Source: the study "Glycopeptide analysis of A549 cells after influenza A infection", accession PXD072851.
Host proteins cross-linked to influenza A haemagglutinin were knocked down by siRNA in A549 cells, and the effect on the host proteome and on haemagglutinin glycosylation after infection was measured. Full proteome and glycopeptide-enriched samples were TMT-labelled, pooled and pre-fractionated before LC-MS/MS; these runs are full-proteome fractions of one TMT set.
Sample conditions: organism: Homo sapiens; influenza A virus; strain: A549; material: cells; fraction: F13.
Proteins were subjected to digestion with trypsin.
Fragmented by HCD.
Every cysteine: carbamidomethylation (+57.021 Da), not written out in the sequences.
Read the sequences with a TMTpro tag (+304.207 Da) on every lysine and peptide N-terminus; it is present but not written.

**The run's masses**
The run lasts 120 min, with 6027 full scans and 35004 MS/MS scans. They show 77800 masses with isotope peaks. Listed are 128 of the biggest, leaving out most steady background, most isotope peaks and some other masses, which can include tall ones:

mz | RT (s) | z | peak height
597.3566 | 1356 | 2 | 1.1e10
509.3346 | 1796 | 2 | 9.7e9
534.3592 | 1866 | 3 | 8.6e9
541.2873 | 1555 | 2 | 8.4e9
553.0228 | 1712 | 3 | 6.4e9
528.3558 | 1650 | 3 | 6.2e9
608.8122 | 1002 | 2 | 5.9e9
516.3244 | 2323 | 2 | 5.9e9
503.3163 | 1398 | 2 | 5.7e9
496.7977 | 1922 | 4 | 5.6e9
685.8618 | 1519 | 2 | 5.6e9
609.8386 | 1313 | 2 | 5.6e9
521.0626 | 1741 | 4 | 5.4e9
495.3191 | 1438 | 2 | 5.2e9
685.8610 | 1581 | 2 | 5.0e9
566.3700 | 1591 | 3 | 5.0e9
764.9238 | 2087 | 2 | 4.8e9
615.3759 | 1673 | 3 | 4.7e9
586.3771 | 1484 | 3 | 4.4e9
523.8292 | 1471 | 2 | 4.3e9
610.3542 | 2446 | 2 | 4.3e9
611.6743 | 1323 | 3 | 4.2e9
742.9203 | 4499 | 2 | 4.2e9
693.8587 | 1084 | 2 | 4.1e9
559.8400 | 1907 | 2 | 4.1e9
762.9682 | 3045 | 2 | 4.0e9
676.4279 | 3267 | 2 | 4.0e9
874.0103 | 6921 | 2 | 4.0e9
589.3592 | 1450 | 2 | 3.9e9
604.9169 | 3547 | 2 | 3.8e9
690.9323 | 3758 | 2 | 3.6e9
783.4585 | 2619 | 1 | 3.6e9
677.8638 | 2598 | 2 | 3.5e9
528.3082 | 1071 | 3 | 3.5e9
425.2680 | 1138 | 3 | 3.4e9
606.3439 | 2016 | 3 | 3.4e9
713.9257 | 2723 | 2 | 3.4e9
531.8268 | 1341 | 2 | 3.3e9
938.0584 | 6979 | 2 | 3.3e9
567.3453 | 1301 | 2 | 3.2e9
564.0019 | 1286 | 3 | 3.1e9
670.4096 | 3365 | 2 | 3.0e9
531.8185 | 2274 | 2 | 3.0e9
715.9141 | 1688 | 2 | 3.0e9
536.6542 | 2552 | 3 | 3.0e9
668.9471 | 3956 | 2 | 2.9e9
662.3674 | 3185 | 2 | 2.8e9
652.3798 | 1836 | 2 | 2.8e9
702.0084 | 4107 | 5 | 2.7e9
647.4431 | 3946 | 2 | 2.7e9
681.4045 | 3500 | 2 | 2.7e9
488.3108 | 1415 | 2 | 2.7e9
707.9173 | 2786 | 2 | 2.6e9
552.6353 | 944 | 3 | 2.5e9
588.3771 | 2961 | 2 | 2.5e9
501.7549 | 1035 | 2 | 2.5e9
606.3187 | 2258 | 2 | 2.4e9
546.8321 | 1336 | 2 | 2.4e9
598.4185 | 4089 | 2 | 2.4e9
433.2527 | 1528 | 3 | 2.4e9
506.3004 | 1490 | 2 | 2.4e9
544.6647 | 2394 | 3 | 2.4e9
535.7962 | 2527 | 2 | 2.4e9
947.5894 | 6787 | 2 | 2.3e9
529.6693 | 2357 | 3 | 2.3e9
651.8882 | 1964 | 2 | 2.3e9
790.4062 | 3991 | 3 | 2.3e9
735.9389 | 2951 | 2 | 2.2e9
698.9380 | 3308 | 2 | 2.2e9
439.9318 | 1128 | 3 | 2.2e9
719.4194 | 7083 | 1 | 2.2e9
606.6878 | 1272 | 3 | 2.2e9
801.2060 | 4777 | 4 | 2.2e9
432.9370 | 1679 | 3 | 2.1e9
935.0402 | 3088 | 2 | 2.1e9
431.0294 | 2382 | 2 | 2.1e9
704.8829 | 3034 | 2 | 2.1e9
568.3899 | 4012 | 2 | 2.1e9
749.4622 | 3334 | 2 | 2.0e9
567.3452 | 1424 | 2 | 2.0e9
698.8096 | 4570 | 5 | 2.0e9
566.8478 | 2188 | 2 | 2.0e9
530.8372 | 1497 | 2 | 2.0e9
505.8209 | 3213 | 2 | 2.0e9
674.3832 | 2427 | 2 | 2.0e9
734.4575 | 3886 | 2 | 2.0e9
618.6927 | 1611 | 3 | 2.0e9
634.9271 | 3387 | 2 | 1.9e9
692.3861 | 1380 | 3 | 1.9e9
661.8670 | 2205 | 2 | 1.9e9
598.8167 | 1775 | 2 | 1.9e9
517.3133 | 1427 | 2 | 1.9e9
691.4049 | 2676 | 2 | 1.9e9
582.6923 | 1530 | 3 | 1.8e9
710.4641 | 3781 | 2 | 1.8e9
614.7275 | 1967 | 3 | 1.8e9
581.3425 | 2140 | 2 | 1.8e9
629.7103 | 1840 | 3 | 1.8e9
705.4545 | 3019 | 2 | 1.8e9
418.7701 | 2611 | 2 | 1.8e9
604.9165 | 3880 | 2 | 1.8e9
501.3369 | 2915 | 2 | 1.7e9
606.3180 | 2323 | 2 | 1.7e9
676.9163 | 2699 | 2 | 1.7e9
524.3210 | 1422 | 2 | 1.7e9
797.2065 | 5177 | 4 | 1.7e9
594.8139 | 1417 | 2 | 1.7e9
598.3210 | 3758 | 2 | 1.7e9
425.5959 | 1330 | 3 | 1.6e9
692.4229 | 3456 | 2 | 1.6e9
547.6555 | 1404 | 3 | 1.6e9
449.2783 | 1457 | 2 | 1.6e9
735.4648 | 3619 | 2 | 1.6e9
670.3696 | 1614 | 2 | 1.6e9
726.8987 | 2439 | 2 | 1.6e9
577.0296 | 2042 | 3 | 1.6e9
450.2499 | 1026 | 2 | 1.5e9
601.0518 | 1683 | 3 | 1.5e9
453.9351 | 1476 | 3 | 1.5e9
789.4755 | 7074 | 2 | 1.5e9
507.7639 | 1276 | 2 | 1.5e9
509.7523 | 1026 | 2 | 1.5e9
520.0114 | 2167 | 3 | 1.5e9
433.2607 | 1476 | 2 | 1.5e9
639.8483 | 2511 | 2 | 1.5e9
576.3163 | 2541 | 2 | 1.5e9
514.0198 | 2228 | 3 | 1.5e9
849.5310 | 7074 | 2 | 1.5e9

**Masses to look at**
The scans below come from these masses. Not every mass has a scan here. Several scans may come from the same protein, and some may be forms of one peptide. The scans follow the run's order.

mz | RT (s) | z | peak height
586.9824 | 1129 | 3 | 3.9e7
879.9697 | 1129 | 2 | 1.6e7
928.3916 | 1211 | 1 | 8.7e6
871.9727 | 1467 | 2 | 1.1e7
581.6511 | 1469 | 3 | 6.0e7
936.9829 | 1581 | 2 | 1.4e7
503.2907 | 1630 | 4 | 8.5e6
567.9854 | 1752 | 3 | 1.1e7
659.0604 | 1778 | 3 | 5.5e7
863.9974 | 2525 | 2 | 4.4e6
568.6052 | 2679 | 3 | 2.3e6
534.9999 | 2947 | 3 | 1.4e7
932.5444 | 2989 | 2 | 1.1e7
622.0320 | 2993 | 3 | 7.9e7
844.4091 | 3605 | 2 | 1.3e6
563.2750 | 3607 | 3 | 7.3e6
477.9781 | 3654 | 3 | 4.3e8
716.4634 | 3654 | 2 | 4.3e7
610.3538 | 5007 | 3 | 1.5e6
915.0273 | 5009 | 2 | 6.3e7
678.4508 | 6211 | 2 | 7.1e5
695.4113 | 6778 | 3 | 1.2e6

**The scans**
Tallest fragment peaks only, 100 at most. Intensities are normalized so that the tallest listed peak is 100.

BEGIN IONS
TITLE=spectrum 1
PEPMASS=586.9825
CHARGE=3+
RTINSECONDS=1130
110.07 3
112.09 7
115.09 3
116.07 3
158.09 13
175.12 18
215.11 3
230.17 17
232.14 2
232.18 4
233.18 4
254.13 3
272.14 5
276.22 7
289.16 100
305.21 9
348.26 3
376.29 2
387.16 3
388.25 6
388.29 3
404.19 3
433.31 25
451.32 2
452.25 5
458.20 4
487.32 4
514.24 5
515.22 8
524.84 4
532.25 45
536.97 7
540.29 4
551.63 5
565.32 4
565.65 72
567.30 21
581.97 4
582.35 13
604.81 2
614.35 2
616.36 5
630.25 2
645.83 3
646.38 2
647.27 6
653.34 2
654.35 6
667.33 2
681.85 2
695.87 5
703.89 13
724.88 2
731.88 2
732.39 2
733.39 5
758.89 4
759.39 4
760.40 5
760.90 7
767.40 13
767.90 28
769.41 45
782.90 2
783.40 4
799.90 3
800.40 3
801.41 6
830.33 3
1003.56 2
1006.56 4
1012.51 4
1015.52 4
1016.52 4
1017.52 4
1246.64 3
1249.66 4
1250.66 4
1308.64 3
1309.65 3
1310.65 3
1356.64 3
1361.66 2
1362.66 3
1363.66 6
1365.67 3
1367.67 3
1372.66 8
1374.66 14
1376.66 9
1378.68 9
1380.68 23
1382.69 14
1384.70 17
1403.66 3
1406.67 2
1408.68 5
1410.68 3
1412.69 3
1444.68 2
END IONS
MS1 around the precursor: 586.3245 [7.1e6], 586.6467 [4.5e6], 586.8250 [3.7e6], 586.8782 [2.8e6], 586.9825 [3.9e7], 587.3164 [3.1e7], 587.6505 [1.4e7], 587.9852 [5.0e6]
Assignment: M[Oxidation]VEKDQDGGR (firm)
Identified fragments: 112.09 Imm-R-NH3, 158.09 y1-NH3, 175.12 y1, 215.11 y2-NH3, 232.14 y2, 272.14 y3-NH3, 289.16 y3, 305.21 whole tag, 387.16 y4-NH3, 404.19 y4, 452.25 b1, 487.32 b2-CH4SO, 514.24 y5-H2O, 515.22 y5-NH3, 532.25 y5, 540.29 y7++, 565.65 precursor-CH4SO+++, 604.81 y8++, 614.35 b5++, 616.36 b3-CH4SO, 630.25 y6-NH3, 645.83 y9-NH3++, 647.27 y6, 654.35 y9++

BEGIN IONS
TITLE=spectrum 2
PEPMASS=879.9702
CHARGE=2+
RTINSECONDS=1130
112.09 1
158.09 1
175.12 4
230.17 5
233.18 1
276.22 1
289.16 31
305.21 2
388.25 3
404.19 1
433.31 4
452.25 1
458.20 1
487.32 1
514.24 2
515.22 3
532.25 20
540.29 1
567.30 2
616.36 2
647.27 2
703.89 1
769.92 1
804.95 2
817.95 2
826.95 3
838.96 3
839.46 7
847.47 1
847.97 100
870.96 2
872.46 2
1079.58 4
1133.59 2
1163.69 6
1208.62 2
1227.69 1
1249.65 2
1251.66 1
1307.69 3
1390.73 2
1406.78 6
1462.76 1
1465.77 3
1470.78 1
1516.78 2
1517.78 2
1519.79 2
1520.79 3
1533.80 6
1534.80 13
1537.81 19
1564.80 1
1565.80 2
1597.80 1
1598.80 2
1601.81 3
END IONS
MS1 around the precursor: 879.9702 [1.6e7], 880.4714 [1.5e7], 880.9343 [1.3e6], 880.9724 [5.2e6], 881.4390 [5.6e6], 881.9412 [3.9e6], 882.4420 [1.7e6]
Same neutral mass as scan 1, in a different charge state and at about the same time. Recurring here: scan 1's b1, y1, y3, y4, y5, y6 and y7++.
Assignment: M[Oxidation]VEKDQDGGR (firm)
Identified fragments: 112.09 Imm-R-NH3, 158.09 y1-NH3, 175.12 y1, 289.16 y3, 305.21 whole tag, 404.19 y4, 452.25 b1, 487.32 b2-CH4SO, 514.24 y5-H2O, 515.22 y5-NH3, 532.25 y5, 540.29 y7++, 616.36 b3-CH4SO, 647.27 y6, 847.97 precursor-CH4SO++, 870.96 precursor-H2O++, 1079.58 y7, 1163.69 b5-CH4SO, 1208.62 y8, 1227.69 b5, 1307.69 y9, 1406.78 b7-CH4SO, 1470.78 b7

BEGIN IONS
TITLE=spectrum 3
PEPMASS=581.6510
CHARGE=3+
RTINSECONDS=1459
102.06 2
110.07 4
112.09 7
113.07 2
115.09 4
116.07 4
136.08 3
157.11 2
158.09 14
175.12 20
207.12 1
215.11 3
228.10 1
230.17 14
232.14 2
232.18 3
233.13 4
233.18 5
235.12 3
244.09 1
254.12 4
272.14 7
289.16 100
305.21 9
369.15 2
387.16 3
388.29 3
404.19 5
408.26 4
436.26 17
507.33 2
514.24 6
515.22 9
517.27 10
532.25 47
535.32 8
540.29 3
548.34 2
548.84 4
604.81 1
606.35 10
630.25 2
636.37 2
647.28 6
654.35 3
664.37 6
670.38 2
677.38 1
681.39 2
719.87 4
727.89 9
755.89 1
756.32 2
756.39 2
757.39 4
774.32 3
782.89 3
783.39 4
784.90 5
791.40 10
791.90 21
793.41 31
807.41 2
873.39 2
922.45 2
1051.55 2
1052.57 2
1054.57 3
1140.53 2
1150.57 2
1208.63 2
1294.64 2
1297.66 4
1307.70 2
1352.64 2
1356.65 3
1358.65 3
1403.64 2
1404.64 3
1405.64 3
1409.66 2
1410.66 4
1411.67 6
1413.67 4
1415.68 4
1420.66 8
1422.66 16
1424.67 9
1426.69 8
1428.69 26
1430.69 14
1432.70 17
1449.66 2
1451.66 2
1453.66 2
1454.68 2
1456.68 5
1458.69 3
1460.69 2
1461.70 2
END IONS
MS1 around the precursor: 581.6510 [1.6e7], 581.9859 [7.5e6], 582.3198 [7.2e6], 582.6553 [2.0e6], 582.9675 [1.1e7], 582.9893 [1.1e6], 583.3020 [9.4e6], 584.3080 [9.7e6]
Compared with scan 1, the neutral mass is about 15.99 Da lighter. Recurring here: scan 1's y2, y3, y4, y5, y6, y7++, y8++ and y9++. Moved by the same mass, divided by the ion's charge: that scan's b1 to 436.26, b5++ to 606.35.
Assignment: MVEKDQDGGR (firm)
Identified fragments: 102.06 Imm-E, 112.09 Imm-R-NH3, 157.11 y1-H2O, 158.09 y1-NH3, 175.12 y1, 215.11 y2-NH3, 232.14 y2, 244.09 internal DQ, 272.14 y3-NH3, 289.16 y3, 305.21 whole tag, 387.16 y4-NH3, 404.19 y4, 408.26 a1, 436.26 b1, 507.33 a2, 514.24 y5-H2O, 515.22 y5-NH3, 532.25 y5, 535.32 b2, 540.29 y7++, 548.34 internal KD, 548.84 b4++, 604.81 y8++, 606.35 b5++, 630.25 y6-NH3, 636.37 a3, 647.28 y6, 654.35 y9++, 664.37 b3, 670.38 b6++, 677.38 internal EKD, 727.89 b7++, 1208.63 y8, 1307.70 y9

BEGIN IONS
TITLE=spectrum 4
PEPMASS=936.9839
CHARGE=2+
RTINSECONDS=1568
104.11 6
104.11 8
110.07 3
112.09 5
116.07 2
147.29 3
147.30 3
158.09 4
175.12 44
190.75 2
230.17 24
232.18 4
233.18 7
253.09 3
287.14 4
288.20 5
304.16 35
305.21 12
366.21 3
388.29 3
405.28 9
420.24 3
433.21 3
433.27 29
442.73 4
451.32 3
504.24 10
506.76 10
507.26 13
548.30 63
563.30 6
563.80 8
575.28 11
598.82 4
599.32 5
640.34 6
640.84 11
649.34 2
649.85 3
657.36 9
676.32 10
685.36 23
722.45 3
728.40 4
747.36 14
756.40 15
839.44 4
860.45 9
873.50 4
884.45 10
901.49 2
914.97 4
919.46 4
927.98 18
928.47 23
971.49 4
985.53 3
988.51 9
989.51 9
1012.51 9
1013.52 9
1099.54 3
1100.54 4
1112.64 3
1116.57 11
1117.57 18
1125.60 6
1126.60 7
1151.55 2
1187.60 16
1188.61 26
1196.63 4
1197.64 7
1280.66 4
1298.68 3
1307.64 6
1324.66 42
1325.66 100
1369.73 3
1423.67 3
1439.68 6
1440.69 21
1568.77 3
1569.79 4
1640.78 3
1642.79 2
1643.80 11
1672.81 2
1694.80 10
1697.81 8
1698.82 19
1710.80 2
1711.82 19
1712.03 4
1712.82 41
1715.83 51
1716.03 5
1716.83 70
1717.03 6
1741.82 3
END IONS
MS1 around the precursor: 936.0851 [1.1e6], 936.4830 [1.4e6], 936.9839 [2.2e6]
Assignment: QDHAQQLATAAEER at M+1 (firm)
Identified fragments: 110.07 Imm-H, 112.09 Imm-R-NH3, 158.09 y1-NH3, 175.12 y1, 253.09 internal DH, 287.14 y2-NH3, 304.16 y2, 305.21 whole tag, 405.28 a1, 433.21 y3, 433.27 b1, 504.24 y4, 548.30 b2, 563.30 b7++, 563.80 b7++ iso1, 575.28 y5, 598.82 b8++, 599.32 b8++ iso1, 640.34 b9-H2O++, 640.84 b9-H2O++ iso1, 649.34 b9++, 649.85 b9++ iso1, 657.36 a3, 676.32 y6, 685.36 b3, 728.40 a4, 747.36 y7, 756.40 b4, 860.45 y8, 884.45 b5, 971.49 y9-NH3, 988.51 y9, 989.51 y9 iso1, 1012.51 b6, 1013.52 b6 iso1, 1099.54 y10-NH3, 1100.54 y10-NH3 iso1, 1116.57 y10, 1117.57 y10 iso1, 1125.60 b7, 1126.60 b7 iso1, 1187.60 y11, 1188.61 y11 iso1, 1196.63 b8, 1197.64 b8 iso1, 1280.66 b9-NH3, 1307.64 y12-NH3, 1324.66 y12, 1325.66 y12 iso1, 1439.68 y13, 1440.69 y13 iso1

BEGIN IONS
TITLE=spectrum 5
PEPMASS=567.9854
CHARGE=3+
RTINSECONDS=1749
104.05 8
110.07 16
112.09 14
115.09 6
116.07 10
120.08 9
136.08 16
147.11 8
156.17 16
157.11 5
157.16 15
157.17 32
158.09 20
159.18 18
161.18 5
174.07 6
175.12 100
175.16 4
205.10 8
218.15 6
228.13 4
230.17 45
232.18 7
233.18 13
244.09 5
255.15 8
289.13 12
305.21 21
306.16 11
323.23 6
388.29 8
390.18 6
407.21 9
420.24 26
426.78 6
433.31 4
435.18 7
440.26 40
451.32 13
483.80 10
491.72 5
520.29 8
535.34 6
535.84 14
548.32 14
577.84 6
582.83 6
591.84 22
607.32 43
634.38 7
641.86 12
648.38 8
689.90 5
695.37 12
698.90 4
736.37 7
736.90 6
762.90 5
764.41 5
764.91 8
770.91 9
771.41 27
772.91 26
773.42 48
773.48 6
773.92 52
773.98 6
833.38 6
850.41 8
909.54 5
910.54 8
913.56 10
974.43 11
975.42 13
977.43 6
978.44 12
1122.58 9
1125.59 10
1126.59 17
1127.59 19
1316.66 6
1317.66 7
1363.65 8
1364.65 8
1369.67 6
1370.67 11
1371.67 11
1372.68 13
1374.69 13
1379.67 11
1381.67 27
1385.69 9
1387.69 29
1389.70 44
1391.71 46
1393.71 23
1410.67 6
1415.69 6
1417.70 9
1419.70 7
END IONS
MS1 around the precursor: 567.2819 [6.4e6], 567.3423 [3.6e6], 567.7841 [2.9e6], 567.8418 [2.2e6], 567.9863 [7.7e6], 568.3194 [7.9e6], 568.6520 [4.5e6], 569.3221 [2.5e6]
Assignment: DKNESLTMR (firm)
Identified fragments: 104.05 Imm-M, 112.09 Imm-R-NH3, 157.11 y1-H2O, 158.09 y1-NH3, 175.12 y1, 289.13 y2-NH3, 305.21 whole tag, 306.16 y2, 390.18 y3-NH3, 407.21 y3, 420.24 b1, 426.78 b2++, 483.80 b3++, 520.29 y4, 548.32 b4++, 582.83 b5-H2O++, 591.84 b5++, 607.32 y5, 641.86 y8++, 648.38 b6++, 689.90 b7-H2O++, 698.90 b7++, 736.37 y6, 833.38 y7-NH3, 850.41 y7

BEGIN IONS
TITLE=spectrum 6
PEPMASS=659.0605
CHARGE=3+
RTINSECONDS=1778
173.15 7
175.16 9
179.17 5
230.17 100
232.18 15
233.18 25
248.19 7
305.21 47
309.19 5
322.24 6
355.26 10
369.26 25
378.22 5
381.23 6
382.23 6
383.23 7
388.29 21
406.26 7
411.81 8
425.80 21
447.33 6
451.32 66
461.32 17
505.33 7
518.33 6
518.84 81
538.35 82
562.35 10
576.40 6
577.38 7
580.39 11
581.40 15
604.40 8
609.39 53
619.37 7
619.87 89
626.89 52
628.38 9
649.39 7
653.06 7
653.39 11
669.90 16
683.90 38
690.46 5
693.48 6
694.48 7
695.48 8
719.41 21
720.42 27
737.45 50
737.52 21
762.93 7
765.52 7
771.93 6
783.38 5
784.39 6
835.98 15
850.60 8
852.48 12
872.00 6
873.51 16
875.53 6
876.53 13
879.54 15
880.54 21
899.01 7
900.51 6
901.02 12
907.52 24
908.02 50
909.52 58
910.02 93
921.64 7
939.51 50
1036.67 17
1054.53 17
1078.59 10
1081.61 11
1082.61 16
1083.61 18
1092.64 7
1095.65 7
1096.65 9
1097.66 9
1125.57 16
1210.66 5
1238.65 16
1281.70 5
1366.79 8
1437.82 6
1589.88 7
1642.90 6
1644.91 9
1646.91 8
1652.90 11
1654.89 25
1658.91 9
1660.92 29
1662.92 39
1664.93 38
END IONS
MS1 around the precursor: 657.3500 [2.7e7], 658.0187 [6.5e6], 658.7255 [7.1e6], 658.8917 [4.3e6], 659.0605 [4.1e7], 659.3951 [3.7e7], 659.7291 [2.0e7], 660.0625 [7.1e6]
Assignment: KLADSDQASK (firm)
Identified fragments: 305.21 whole tag, 369.26 b1++, 425.80 b2++, 451.32 y1, 461.32 b3++, 518.84 b4++, 538.35 y2, 562.35 b5++, 609.39 y3, 619.87 b6++, 653.06 precursor-H2O+++, 653.39 precursor-NH3+++, 683.90 b7++, 719.41 b8++, 720.42 y4-NH3, 737.45 y4, 737.52 b1, 762.93 b9++, 850.60 b2, 852.48 y5, 921.64 b3, 939.51 y6, 1036.67 b4, 1054.53 y7, 1125.57 y8, 1238.65 y9, 1366.79 b7, 1437.82 b8

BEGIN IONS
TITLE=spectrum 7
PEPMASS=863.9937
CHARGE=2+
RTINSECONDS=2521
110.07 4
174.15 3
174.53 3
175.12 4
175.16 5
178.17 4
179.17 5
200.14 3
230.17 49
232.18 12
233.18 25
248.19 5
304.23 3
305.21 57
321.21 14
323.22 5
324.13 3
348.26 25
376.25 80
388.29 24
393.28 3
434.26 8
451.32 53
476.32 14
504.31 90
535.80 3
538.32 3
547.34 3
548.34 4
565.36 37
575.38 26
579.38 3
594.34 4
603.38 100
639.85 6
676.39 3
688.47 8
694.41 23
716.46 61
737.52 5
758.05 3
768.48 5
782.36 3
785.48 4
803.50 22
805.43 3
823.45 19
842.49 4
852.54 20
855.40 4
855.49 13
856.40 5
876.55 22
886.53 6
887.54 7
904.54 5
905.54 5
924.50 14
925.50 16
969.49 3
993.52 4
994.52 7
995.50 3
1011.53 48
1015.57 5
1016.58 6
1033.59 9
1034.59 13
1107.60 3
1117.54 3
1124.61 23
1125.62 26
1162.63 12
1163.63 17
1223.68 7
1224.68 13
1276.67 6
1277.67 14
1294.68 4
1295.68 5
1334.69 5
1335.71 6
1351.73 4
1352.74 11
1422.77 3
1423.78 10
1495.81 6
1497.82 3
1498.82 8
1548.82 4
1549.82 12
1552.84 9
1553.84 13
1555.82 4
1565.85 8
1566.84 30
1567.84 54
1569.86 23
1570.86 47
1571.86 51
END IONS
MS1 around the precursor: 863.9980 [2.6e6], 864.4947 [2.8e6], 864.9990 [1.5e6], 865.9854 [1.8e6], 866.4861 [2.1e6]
Assignment: AQVISTEENK (firm)
Identified fragments: 305.21 whole tag, 348.26 a1, 376.25 b1, 451.32 y1, 476.32 a2, 504.31 b2, 548.34 y2-NH3, 565.36 y2, 575.38 a3, 603.38 b3, 676.39 y3-H2O, 688.47 a4, 694.41 y3, 716.46 b4, 785.48 b5-H2O, 803.50 b5, 805.43 y4-H2O, 823.45 y4, 855.49 precursor-NH3++, 876.55 a6, 886.53 b6-H2O, 904.54 b6, 905.54 b6 iso1, 924.50 y5, 925.50 y5 iso1, 993.52 y6-H2O, 1011.53 y6, 1015.57 b7-H2O, 1033.59 b7, 1124.61 y7, 1125.62 y7 iso1, 1162.63 b8, 1163.63 b8 iso1, 1223.68 y8, 1276.67 b9

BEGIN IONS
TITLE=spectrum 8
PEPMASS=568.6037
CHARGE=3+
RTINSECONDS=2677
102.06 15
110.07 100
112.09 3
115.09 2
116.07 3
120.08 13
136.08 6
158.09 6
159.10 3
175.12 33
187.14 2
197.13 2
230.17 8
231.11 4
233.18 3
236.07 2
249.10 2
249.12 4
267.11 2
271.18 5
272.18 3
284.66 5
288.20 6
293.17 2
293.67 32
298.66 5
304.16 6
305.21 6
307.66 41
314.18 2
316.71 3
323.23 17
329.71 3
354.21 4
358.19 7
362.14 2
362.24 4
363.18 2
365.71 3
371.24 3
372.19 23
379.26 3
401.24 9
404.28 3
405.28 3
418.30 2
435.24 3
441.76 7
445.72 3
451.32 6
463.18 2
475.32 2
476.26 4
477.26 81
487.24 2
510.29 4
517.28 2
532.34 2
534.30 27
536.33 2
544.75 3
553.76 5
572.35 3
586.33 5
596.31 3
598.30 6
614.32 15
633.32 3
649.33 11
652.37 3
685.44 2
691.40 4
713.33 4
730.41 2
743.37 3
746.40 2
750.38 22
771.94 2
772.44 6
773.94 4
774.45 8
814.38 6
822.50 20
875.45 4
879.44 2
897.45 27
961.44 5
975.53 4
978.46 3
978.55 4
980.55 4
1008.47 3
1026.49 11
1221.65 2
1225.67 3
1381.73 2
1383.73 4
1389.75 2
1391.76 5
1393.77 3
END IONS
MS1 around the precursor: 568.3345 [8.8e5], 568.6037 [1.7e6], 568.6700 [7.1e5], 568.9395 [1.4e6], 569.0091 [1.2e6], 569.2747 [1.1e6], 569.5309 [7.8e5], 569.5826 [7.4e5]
Assignment: GDHEFTDYM[Oxidation]IR (firm)
Identified fragments: 102.06 Imm-E, 110.07 Imm-H, 112.09 Imm-R-NH3, 120.08 Imm-F, 136.08 Imm-Y, 158.09 y1-NH3, 175.12 y1, 231.11 internal FT-H2O, 249.10 internal HE-H2O, 249.12 internal FT, 267.11 internal HE, 271.18 y2-NH3, 288.20 y2, 298.66 b3-H2O++, 305.21 whole tag, 307.66 b3++, 362.24 b1, 363.18 b4-H2O++, 371.24 y3-CH4SO, 372.19 b4++, 435.24 y3, 445.72 b5++, 477.26 b2, 487.24 b6-H2O++, 534.30 y4-CH4SO, 544.75 b7-H2O++, 553.76 b7++, 586.33 a3, 596.31 b3-H2O, 598.30 y4, 614.32 b3, 649.33 y5-CH4SO, 713.33 y5, 743.37 b4, 750.38 y6-CH4SO, 814.38 y6, 897.45 y7-CH4SO, 961.44 y7, 1026.49 y8-CH4SO

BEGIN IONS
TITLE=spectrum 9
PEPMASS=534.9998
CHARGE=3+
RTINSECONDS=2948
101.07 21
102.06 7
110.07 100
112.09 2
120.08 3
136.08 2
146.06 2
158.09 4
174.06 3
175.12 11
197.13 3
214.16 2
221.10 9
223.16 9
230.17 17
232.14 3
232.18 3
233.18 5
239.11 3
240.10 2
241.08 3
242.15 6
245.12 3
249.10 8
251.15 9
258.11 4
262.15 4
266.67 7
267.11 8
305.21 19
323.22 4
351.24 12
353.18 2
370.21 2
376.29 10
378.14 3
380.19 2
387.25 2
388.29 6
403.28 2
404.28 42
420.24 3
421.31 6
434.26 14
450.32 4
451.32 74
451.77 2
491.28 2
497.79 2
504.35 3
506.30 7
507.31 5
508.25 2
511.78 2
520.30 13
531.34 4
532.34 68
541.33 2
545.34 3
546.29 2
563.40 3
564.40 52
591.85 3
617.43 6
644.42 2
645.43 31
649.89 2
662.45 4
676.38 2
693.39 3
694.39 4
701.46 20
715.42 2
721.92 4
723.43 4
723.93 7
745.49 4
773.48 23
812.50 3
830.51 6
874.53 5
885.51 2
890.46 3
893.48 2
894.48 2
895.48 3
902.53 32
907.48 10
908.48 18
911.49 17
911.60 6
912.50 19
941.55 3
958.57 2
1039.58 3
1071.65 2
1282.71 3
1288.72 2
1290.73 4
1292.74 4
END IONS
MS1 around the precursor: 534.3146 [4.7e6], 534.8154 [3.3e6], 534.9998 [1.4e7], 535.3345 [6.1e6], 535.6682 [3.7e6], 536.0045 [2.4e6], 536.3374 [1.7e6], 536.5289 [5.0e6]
Assignment: VQLQEHLK (firm)
Identified fragments: 101.07 Imm-Q, 102.06 Imm-E, 110.07 Imm-H, 214.16 internal QL-CO, 223.16 internal HL-CO, 239.11 internal EH-CO, 240.10 internal QE-H2O, 242.15 internal QL, 249.10 internal EH-H2O, 251.15 internal HL, 258.11 internal QE, 267.11 internal EH, 305.21 whole tag, 351.24 y3++, 370.21 internal QLQ, 376.29 a1, 380.19 internal EHL, 404.28 b1, 451.32 y1, 504.35 a2, 508.25 internal LQEH, 511.78 b6-NH3++, 520.30 b6++, 532.34 b2, 564.40 y2, 591.85 y7-NH3++, 617.43 a3, 645.43 b3, 701.46 y3, 745.49 a4, 773.48 b4, 812.50 y4-H2O, 830.51 y4, 874.53 a5, 885.51 b5-NH3, 902.53 b5, 941.55 y5-NH3, 958.57 y5, 1039.58 b6, 1071.65 y6

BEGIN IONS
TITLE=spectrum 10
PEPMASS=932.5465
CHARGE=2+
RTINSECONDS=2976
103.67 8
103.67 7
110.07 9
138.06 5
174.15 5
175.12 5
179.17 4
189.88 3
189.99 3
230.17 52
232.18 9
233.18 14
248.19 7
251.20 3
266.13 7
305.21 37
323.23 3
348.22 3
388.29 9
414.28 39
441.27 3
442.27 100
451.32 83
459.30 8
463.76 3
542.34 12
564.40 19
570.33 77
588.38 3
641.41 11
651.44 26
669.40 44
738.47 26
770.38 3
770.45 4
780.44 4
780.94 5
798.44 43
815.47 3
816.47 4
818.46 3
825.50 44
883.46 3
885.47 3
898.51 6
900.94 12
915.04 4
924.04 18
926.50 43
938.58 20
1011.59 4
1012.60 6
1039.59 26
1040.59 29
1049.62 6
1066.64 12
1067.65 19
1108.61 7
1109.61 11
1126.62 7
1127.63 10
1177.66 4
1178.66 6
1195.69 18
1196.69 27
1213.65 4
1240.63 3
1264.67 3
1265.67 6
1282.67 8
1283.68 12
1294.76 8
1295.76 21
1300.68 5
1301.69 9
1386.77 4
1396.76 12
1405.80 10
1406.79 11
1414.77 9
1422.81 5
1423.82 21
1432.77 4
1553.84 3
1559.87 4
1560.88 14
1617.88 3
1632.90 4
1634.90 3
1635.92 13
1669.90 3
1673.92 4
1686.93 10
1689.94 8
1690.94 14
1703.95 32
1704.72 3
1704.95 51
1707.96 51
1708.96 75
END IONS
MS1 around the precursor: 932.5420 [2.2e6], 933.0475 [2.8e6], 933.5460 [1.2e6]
Assignment: HQVEQLSSSLK (firm)
Identified fragments: 110.07 Imm-H, 305.21 whole tag, 414.28 a1, 442.27 b1, 451.32 y1, 463.76 b5++, 542.34 a2, 564.40 y2, 570.33 b2, 641.41 a3, 651.44 y3, 669.40 b3, 738.47 y4, 770.45 a4, 780.44 b4-H2O, 798.44 b4, 825.50 y5, 898.51 a5, 924.04 precursor-NH3++, 926.50 b5, 938.58 y6, 1011.59 a6, 1039.59 b6, 1040.59 b6 iso1, 1049.62 y7-NH3, 1066.64 y7, 1108.61 b7-H2O, 1126.62 b7, 1178.66 y8-NH3, 1195.69 y8, 1213.65 b8, 1282.67 b9-H2O, 1283.68 b9-H2O iso1, 1294.76 y9, 1300.68 b9, 1405.80 y10-NH3, 1406.79 y10-NH3 iso1, 1422.81 y10

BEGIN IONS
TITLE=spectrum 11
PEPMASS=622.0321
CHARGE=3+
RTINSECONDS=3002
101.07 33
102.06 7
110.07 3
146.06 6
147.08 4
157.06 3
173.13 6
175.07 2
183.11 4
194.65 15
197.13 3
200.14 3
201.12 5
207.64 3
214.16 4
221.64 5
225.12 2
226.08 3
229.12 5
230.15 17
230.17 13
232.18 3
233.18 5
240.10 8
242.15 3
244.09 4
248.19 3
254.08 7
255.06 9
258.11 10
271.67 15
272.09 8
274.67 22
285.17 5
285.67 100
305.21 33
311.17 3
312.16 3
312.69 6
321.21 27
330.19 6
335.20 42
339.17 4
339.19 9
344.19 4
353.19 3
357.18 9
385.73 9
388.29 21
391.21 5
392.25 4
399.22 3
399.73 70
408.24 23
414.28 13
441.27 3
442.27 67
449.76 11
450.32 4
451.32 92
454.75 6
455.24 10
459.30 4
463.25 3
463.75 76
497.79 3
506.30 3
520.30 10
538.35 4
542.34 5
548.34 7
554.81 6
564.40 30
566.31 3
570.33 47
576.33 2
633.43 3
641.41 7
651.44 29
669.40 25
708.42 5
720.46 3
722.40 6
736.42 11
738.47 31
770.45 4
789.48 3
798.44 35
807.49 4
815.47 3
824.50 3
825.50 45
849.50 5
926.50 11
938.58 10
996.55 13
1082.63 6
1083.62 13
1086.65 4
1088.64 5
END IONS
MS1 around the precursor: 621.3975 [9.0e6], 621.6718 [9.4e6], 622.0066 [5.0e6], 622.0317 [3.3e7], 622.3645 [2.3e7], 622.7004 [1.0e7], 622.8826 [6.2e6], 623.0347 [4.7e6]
The same neutral mass as scan 10, at another charge and at about the same time. The peaks in common include that scan's b5, b5++, y1, y2, y3, y4, y5 and y6.
Assignment: HQVEQLSSSLK (firm)
Identified fragments: 101.07 Imm-Q, 102.06 Imm-E, 110.07 Imm-H, 147.08 internal SS-CO, 157.06 internal SS-H2O, 173.13 internal LS-CO, 175.07 internal SS, 183.11 internal LS-H2O, 201.12 internal LS, 214.16 internal QL-CO, 221.64 b1++, 229.12 internal VE, 240.10 internal EQ-H2O, 242.15 internal QL, 258.11 internal EQ, 285.67 b2++, 305.21 whole tag, 335.20 b3++, 339.17 internal QVE-H2O, 357.18 internal QVE, 391.21 b4-NH3++, 399.73 b4++, 414.28 a1, 442.27 b1, 451.32 y1, 454.75 b5-H2O++, 455.24 b5-NH3++, 463.75 b5++, 520.30 b6++, 542.34 a2, 554.81 b7-H2O++, 564.40 y2, 570.33 b2, 633.43 y3-H2O, 641.41 a3, 651.44 y3, 669.40 b3, 720.46 y4-H2O, 738.47 y4, 770.45 a4, 798.44 b4, 807.49 y5-H2O, 825.50 y5, 926.50 b5, 938.58 y6

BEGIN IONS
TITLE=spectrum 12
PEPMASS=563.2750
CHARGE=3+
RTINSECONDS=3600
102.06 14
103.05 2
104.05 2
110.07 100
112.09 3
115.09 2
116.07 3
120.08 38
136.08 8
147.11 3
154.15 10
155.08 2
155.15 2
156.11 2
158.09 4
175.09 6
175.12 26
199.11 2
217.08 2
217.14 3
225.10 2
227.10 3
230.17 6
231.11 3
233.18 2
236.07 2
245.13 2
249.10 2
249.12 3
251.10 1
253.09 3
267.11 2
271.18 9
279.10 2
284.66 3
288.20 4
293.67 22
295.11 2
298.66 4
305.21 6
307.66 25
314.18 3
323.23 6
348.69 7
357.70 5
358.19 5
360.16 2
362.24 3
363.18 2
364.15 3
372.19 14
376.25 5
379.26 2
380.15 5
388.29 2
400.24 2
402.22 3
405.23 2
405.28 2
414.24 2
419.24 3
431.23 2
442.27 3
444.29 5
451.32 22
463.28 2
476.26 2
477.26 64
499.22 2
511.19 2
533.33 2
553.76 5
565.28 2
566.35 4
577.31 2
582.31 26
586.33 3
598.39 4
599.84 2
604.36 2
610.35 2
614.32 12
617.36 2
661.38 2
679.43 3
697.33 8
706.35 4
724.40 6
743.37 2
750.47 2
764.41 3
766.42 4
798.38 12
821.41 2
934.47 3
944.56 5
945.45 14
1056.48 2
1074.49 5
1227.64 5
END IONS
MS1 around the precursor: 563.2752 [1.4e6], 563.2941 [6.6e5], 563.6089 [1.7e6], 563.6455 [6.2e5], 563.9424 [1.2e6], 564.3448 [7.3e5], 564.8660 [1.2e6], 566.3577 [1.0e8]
Against scan 8, the neutral mass is about 15.99 Da lighter. Shared peaks include that scan's b2, b3, b3++, b4, b4++, b7++, y1 and y2. Moved by the same mass: scan 8's y4 to 582.31, y5 to 697.33, y6 to 798.38, y7 to 945.45.
Assignment: GDHEFTDYMIR (firm)
Identified fragments: 102.06 Imm-E, 104.05 Imm-M, 110.07 Imm-H, 112.09 Imm-R-NH3, 120.08 Imm-F, 136.08 Imm-Y, 158.09 y1-NH3, 175.12 y1, 217.08 internal TD, 217.14 internal MI-CO, 225.10 internal DH-CO, 231.11 internal FT-H2O, 245.13 internal MI, 249.10 internal HE-H2O, 249.12 internal FT, 251.10 internal DY-CO, 253.09 internal DH, 267.11 internal HE, 271.18 y2-NH3, 279.10 internal DY, 288.20 y2, 295.11 internal YM, 298.66 b3-H2O++, 305.21 whole tag, 307.66 b3++, 362.24 b1, 363.18 b4-H2O++, 364.15 internal FTD, 372.19 b4++, 380.15 internal TDY, 402.22 y3-NH3, 419.24 y3, 477.26 b2, 511.19 internal TDYM, 553.76 b7++, 565.28 y4-NH3, 582.31 y4, 586.33 a3, 614.32 b3, 697.33 y5, 743.37 b4, 798.38 y6, 945.45 y7, 1056.48 y8-H2O, 1074.49 y8

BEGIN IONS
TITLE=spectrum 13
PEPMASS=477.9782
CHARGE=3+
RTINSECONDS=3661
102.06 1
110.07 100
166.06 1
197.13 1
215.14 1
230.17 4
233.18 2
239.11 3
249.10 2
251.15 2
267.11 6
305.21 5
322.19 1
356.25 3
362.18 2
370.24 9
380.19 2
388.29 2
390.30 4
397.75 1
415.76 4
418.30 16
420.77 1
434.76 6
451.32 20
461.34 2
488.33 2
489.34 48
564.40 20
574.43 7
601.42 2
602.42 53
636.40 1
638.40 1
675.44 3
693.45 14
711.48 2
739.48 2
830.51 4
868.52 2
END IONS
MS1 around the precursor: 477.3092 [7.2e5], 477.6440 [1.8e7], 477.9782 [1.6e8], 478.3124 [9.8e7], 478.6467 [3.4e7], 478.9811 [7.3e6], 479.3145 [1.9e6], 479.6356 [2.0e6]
Assignment: LALHELK (firm)
Identified fragments: 102.06 Imm-E, 110.07 Imm-H, 239.11 internal HE-CO, 249.10 internal HE-H2O, 251.15 internal LH, 267.11 internal HE, 305.21 whole tag, 322.19 internal ALH, 362.18 internal LHE-H2O, 370.24 b4++, 380.19 internal LHE, 390.30 a1, 415.76 y4++, 418.30 b1, 434.76 b5++, 451.32 y1, 461.34 a2, 489.34 b2, 564.40 y2, 574.43 a3, 602.42 b3, 675.44 y3-H2O, 693.45 y3, 711.48 a4, 739.48 b4, 830.51 y4, 868.52 b5

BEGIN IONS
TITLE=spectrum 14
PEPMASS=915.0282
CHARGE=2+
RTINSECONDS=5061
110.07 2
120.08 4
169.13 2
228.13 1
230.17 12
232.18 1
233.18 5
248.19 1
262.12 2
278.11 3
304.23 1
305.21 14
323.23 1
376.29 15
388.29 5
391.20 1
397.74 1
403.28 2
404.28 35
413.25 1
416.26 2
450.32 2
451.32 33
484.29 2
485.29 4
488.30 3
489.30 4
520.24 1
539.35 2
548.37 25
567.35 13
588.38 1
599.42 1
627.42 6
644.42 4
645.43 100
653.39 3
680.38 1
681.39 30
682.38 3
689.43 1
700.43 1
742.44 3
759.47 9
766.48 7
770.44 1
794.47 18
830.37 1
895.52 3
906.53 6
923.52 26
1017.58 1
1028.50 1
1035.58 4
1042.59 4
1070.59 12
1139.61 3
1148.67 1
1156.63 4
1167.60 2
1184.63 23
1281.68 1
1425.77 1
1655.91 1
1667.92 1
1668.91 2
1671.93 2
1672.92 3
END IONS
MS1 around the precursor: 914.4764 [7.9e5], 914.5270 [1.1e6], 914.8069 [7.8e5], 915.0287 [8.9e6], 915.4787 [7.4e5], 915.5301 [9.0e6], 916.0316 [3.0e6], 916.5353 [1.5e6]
Assignment: VYNIEFNPPK (firm)
Identified fragments: 120.08 Imm-F, 228.13 internal NI, 262.12 internal FN, 278.11 internal YN, 305.21 whole tag, 376.29 a1, 391.20 internal YNI, 404.28 b1, 451.32 y1, 520.24 internal YNIE, 539.35 a2, 548.37 y2, 567.35 b2, 627.42 y3-H2O, 645.43 y3, 653.39 a3, 681.39 b3, 742.44 y4-NH3, 759.47 y4, 766.48 a4, 794.47 b4, 895.52 a5, 923.52 b5, 1017.58 y6-H2O, 1035.58 y6, 1042.59 a6, 1070.59 b6, 1148.67 y7, 1156.63 a7, 1167.60 b7-NH3, 1184.63 b7, 1281.68 b8, 1425.77 y9

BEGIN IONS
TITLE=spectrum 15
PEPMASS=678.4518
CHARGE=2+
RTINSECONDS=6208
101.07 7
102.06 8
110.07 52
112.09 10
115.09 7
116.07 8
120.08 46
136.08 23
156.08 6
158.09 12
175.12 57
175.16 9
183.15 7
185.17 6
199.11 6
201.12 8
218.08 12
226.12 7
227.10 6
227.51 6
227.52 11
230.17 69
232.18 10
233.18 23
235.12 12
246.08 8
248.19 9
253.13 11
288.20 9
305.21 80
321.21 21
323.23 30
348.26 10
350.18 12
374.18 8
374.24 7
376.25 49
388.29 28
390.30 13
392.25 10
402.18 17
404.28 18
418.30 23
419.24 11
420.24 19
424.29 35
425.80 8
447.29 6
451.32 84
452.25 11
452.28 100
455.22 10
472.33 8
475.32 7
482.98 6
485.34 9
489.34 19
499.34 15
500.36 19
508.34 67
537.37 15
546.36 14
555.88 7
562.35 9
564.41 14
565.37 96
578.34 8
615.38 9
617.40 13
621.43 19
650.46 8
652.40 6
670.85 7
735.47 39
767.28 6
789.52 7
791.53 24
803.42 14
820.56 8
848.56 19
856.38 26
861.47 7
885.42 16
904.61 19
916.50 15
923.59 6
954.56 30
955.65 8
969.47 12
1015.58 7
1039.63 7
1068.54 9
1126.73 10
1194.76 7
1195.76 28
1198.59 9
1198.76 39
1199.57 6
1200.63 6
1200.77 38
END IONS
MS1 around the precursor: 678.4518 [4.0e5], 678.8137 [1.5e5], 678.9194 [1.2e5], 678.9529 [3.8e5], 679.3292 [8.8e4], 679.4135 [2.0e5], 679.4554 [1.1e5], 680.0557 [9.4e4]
Assignment: FLIGLGK (good)
Identified fragments: 120.08 Imm-F, 305.21 whole tag, 424.29 a1, 451.32 y1, 452.28 b1, 508.34 y2, 537.37 a2, 565.37 b2, 621.43 y3, 650.46 a3, 735.47 b4, 791.53 y5, 820.56 a5, 848.56 b5, 904.61 y6

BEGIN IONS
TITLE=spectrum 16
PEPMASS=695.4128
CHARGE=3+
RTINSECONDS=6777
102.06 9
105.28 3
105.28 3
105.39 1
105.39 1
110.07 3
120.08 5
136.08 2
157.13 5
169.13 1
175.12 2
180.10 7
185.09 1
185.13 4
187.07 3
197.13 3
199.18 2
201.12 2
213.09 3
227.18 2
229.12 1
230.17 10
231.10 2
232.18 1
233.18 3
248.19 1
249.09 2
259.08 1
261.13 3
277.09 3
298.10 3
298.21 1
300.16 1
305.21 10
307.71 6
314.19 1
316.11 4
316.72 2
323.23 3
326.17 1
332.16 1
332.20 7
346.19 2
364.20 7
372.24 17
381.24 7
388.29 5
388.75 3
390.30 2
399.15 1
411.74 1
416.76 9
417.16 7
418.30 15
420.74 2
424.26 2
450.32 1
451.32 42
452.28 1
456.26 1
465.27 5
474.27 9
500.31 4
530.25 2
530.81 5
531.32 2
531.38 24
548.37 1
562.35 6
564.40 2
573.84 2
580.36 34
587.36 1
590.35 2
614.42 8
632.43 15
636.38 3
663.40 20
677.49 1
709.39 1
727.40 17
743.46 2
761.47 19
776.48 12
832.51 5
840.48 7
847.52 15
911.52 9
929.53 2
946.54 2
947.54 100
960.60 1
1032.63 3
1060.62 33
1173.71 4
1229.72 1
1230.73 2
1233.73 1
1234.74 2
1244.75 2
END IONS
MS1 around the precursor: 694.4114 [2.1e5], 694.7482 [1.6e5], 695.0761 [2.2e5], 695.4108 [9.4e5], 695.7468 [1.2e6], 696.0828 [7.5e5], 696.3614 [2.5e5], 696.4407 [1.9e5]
Assignment: LLTEADLIALM[Oxidation]EK (firm)
Identified fragments: 102.06 Imm-E, 157.13 internal IA-CO, 185.13 internal IA, 187.07 internal AD, 199.18 internal LI-CO, 201.12 internal DL-CO, 213.09 internal TE-H2O, 227.18 internal LI, 229.12 internal DL, 231.10 internal TE, 249.09 internal M[Oxidation]E-CO, 259.08 internal M[Oxidation]E-H2O, 261.13 internal LM[Oxidation], 277.09 internal M[Oxidation]E, 298.10 internal EAD-H2O, 298.21 internal LIA, 300.16 internal ADL, 305.21 whole tag, 316.11 internal EAD, 332.16 internal ALM[Oxidation], 332.20 y3-CH4SO++, 364.20 y3++, 388.75 y4-CH4SO++, 390.30 a1, 411.74 y4-H2O++, 417.16 internal TEAD, 418.30 b1, 420.74 y4++, 424.26 y5-CH4SO++, 451.32 y1, 456.26 y5++, 531.38 b2, 562.35 y2-H2O, 580.36 y2, 614.42 b3-H2O, 632.43 b3, 663.40 y3-CH4SO, 709.39 y3-H2O, 727.40 y3, 743.46 b4-H2O, 761.47 b4, 776.48 y4-CH4SO, 832.51 b5, 840.48 y4, 847.52 y5-CH4SO, 911.52 y5, 929.53 b6-H2O, 947.54 b6, 960.60 y6-CH4SO, 1032.63 a7, 1060.62 b7, 1173.71 b8, 1244.75 b9

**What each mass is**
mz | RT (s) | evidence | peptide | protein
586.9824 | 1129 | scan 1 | M[Oxidation]VEKDQDGGR | RPS19
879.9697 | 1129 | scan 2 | M[Oxidation]VEKDQDGGR | RPS19
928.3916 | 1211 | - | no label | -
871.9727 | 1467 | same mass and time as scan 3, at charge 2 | MVEKDQDGGR | RPS19
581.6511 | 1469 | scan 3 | MVEKDQDGGR | RPS19
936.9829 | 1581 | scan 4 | QDHAQQLATAAEER at M+1 | NUMA1
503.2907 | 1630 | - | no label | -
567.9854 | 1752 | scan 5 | DKNESLTMR | NUMA1
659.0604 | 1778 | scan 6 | KLADSDQASK | NUMA1
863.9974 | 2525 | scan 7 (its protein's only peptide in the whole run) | AQVISTEENK | TDRD7 (rests on one peptide)
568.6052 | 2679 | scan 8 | GDHEFTDYM[Oxidation]IR | CMTR1
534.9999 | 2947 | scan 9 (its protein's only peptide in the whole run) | VQLQEHLK | MTX3 (rests on one peptide)
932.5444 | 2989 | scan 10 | HQVEQLSSSLK | NUMA1
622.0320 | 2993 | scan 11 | HQVEQLSSSLK | NUMA1
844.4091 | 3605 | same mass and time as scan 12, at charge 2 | GDHEFTDYMIR | CMTR1
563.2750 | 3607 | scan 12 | GDHEFTDYMIR | CMTR1
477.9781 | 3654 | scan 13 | LALHELK | AK3
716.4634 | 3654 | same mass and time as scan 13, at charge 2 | LALHELK | AK3
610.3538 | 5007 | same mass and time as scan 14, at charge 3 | VYNIEFNPPK | AK3
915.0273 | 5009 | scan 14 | VYNIEFNPPK | AK3
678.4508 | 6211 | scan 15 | FLIGLGK | CMTR1
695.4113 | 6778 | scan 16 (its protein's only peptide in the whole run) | LLTEADLIALM[Oxidation]EK | TOP3A (rests on one peptide)

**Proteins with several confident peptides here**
- Scans 4, 5, 6, 10 and 11: 4 peptides of Nuclear mitotic apparatus protein 1 (NUMA1, Q14980). These scans cover residues 283-291, 551-561, 579-592 and 1557-1566 of its 2115 residues.
- Scans 8, 12 and 15: 2 peptides of Cap-specific mRNA (nucleoside-2'-O-)-methyltransferase 1 (CMTR1, Q8N1G2). These scans cover residues 488-498 and 602-608 of its 835 residues.
- Scans 13 and 14: 2 peptides of GTP:AMP phosphotransferase AK3, mitochondrial (AK3, Q9UIJ7). These scans cover residues 74-80 and 137-146 of its 227 residues.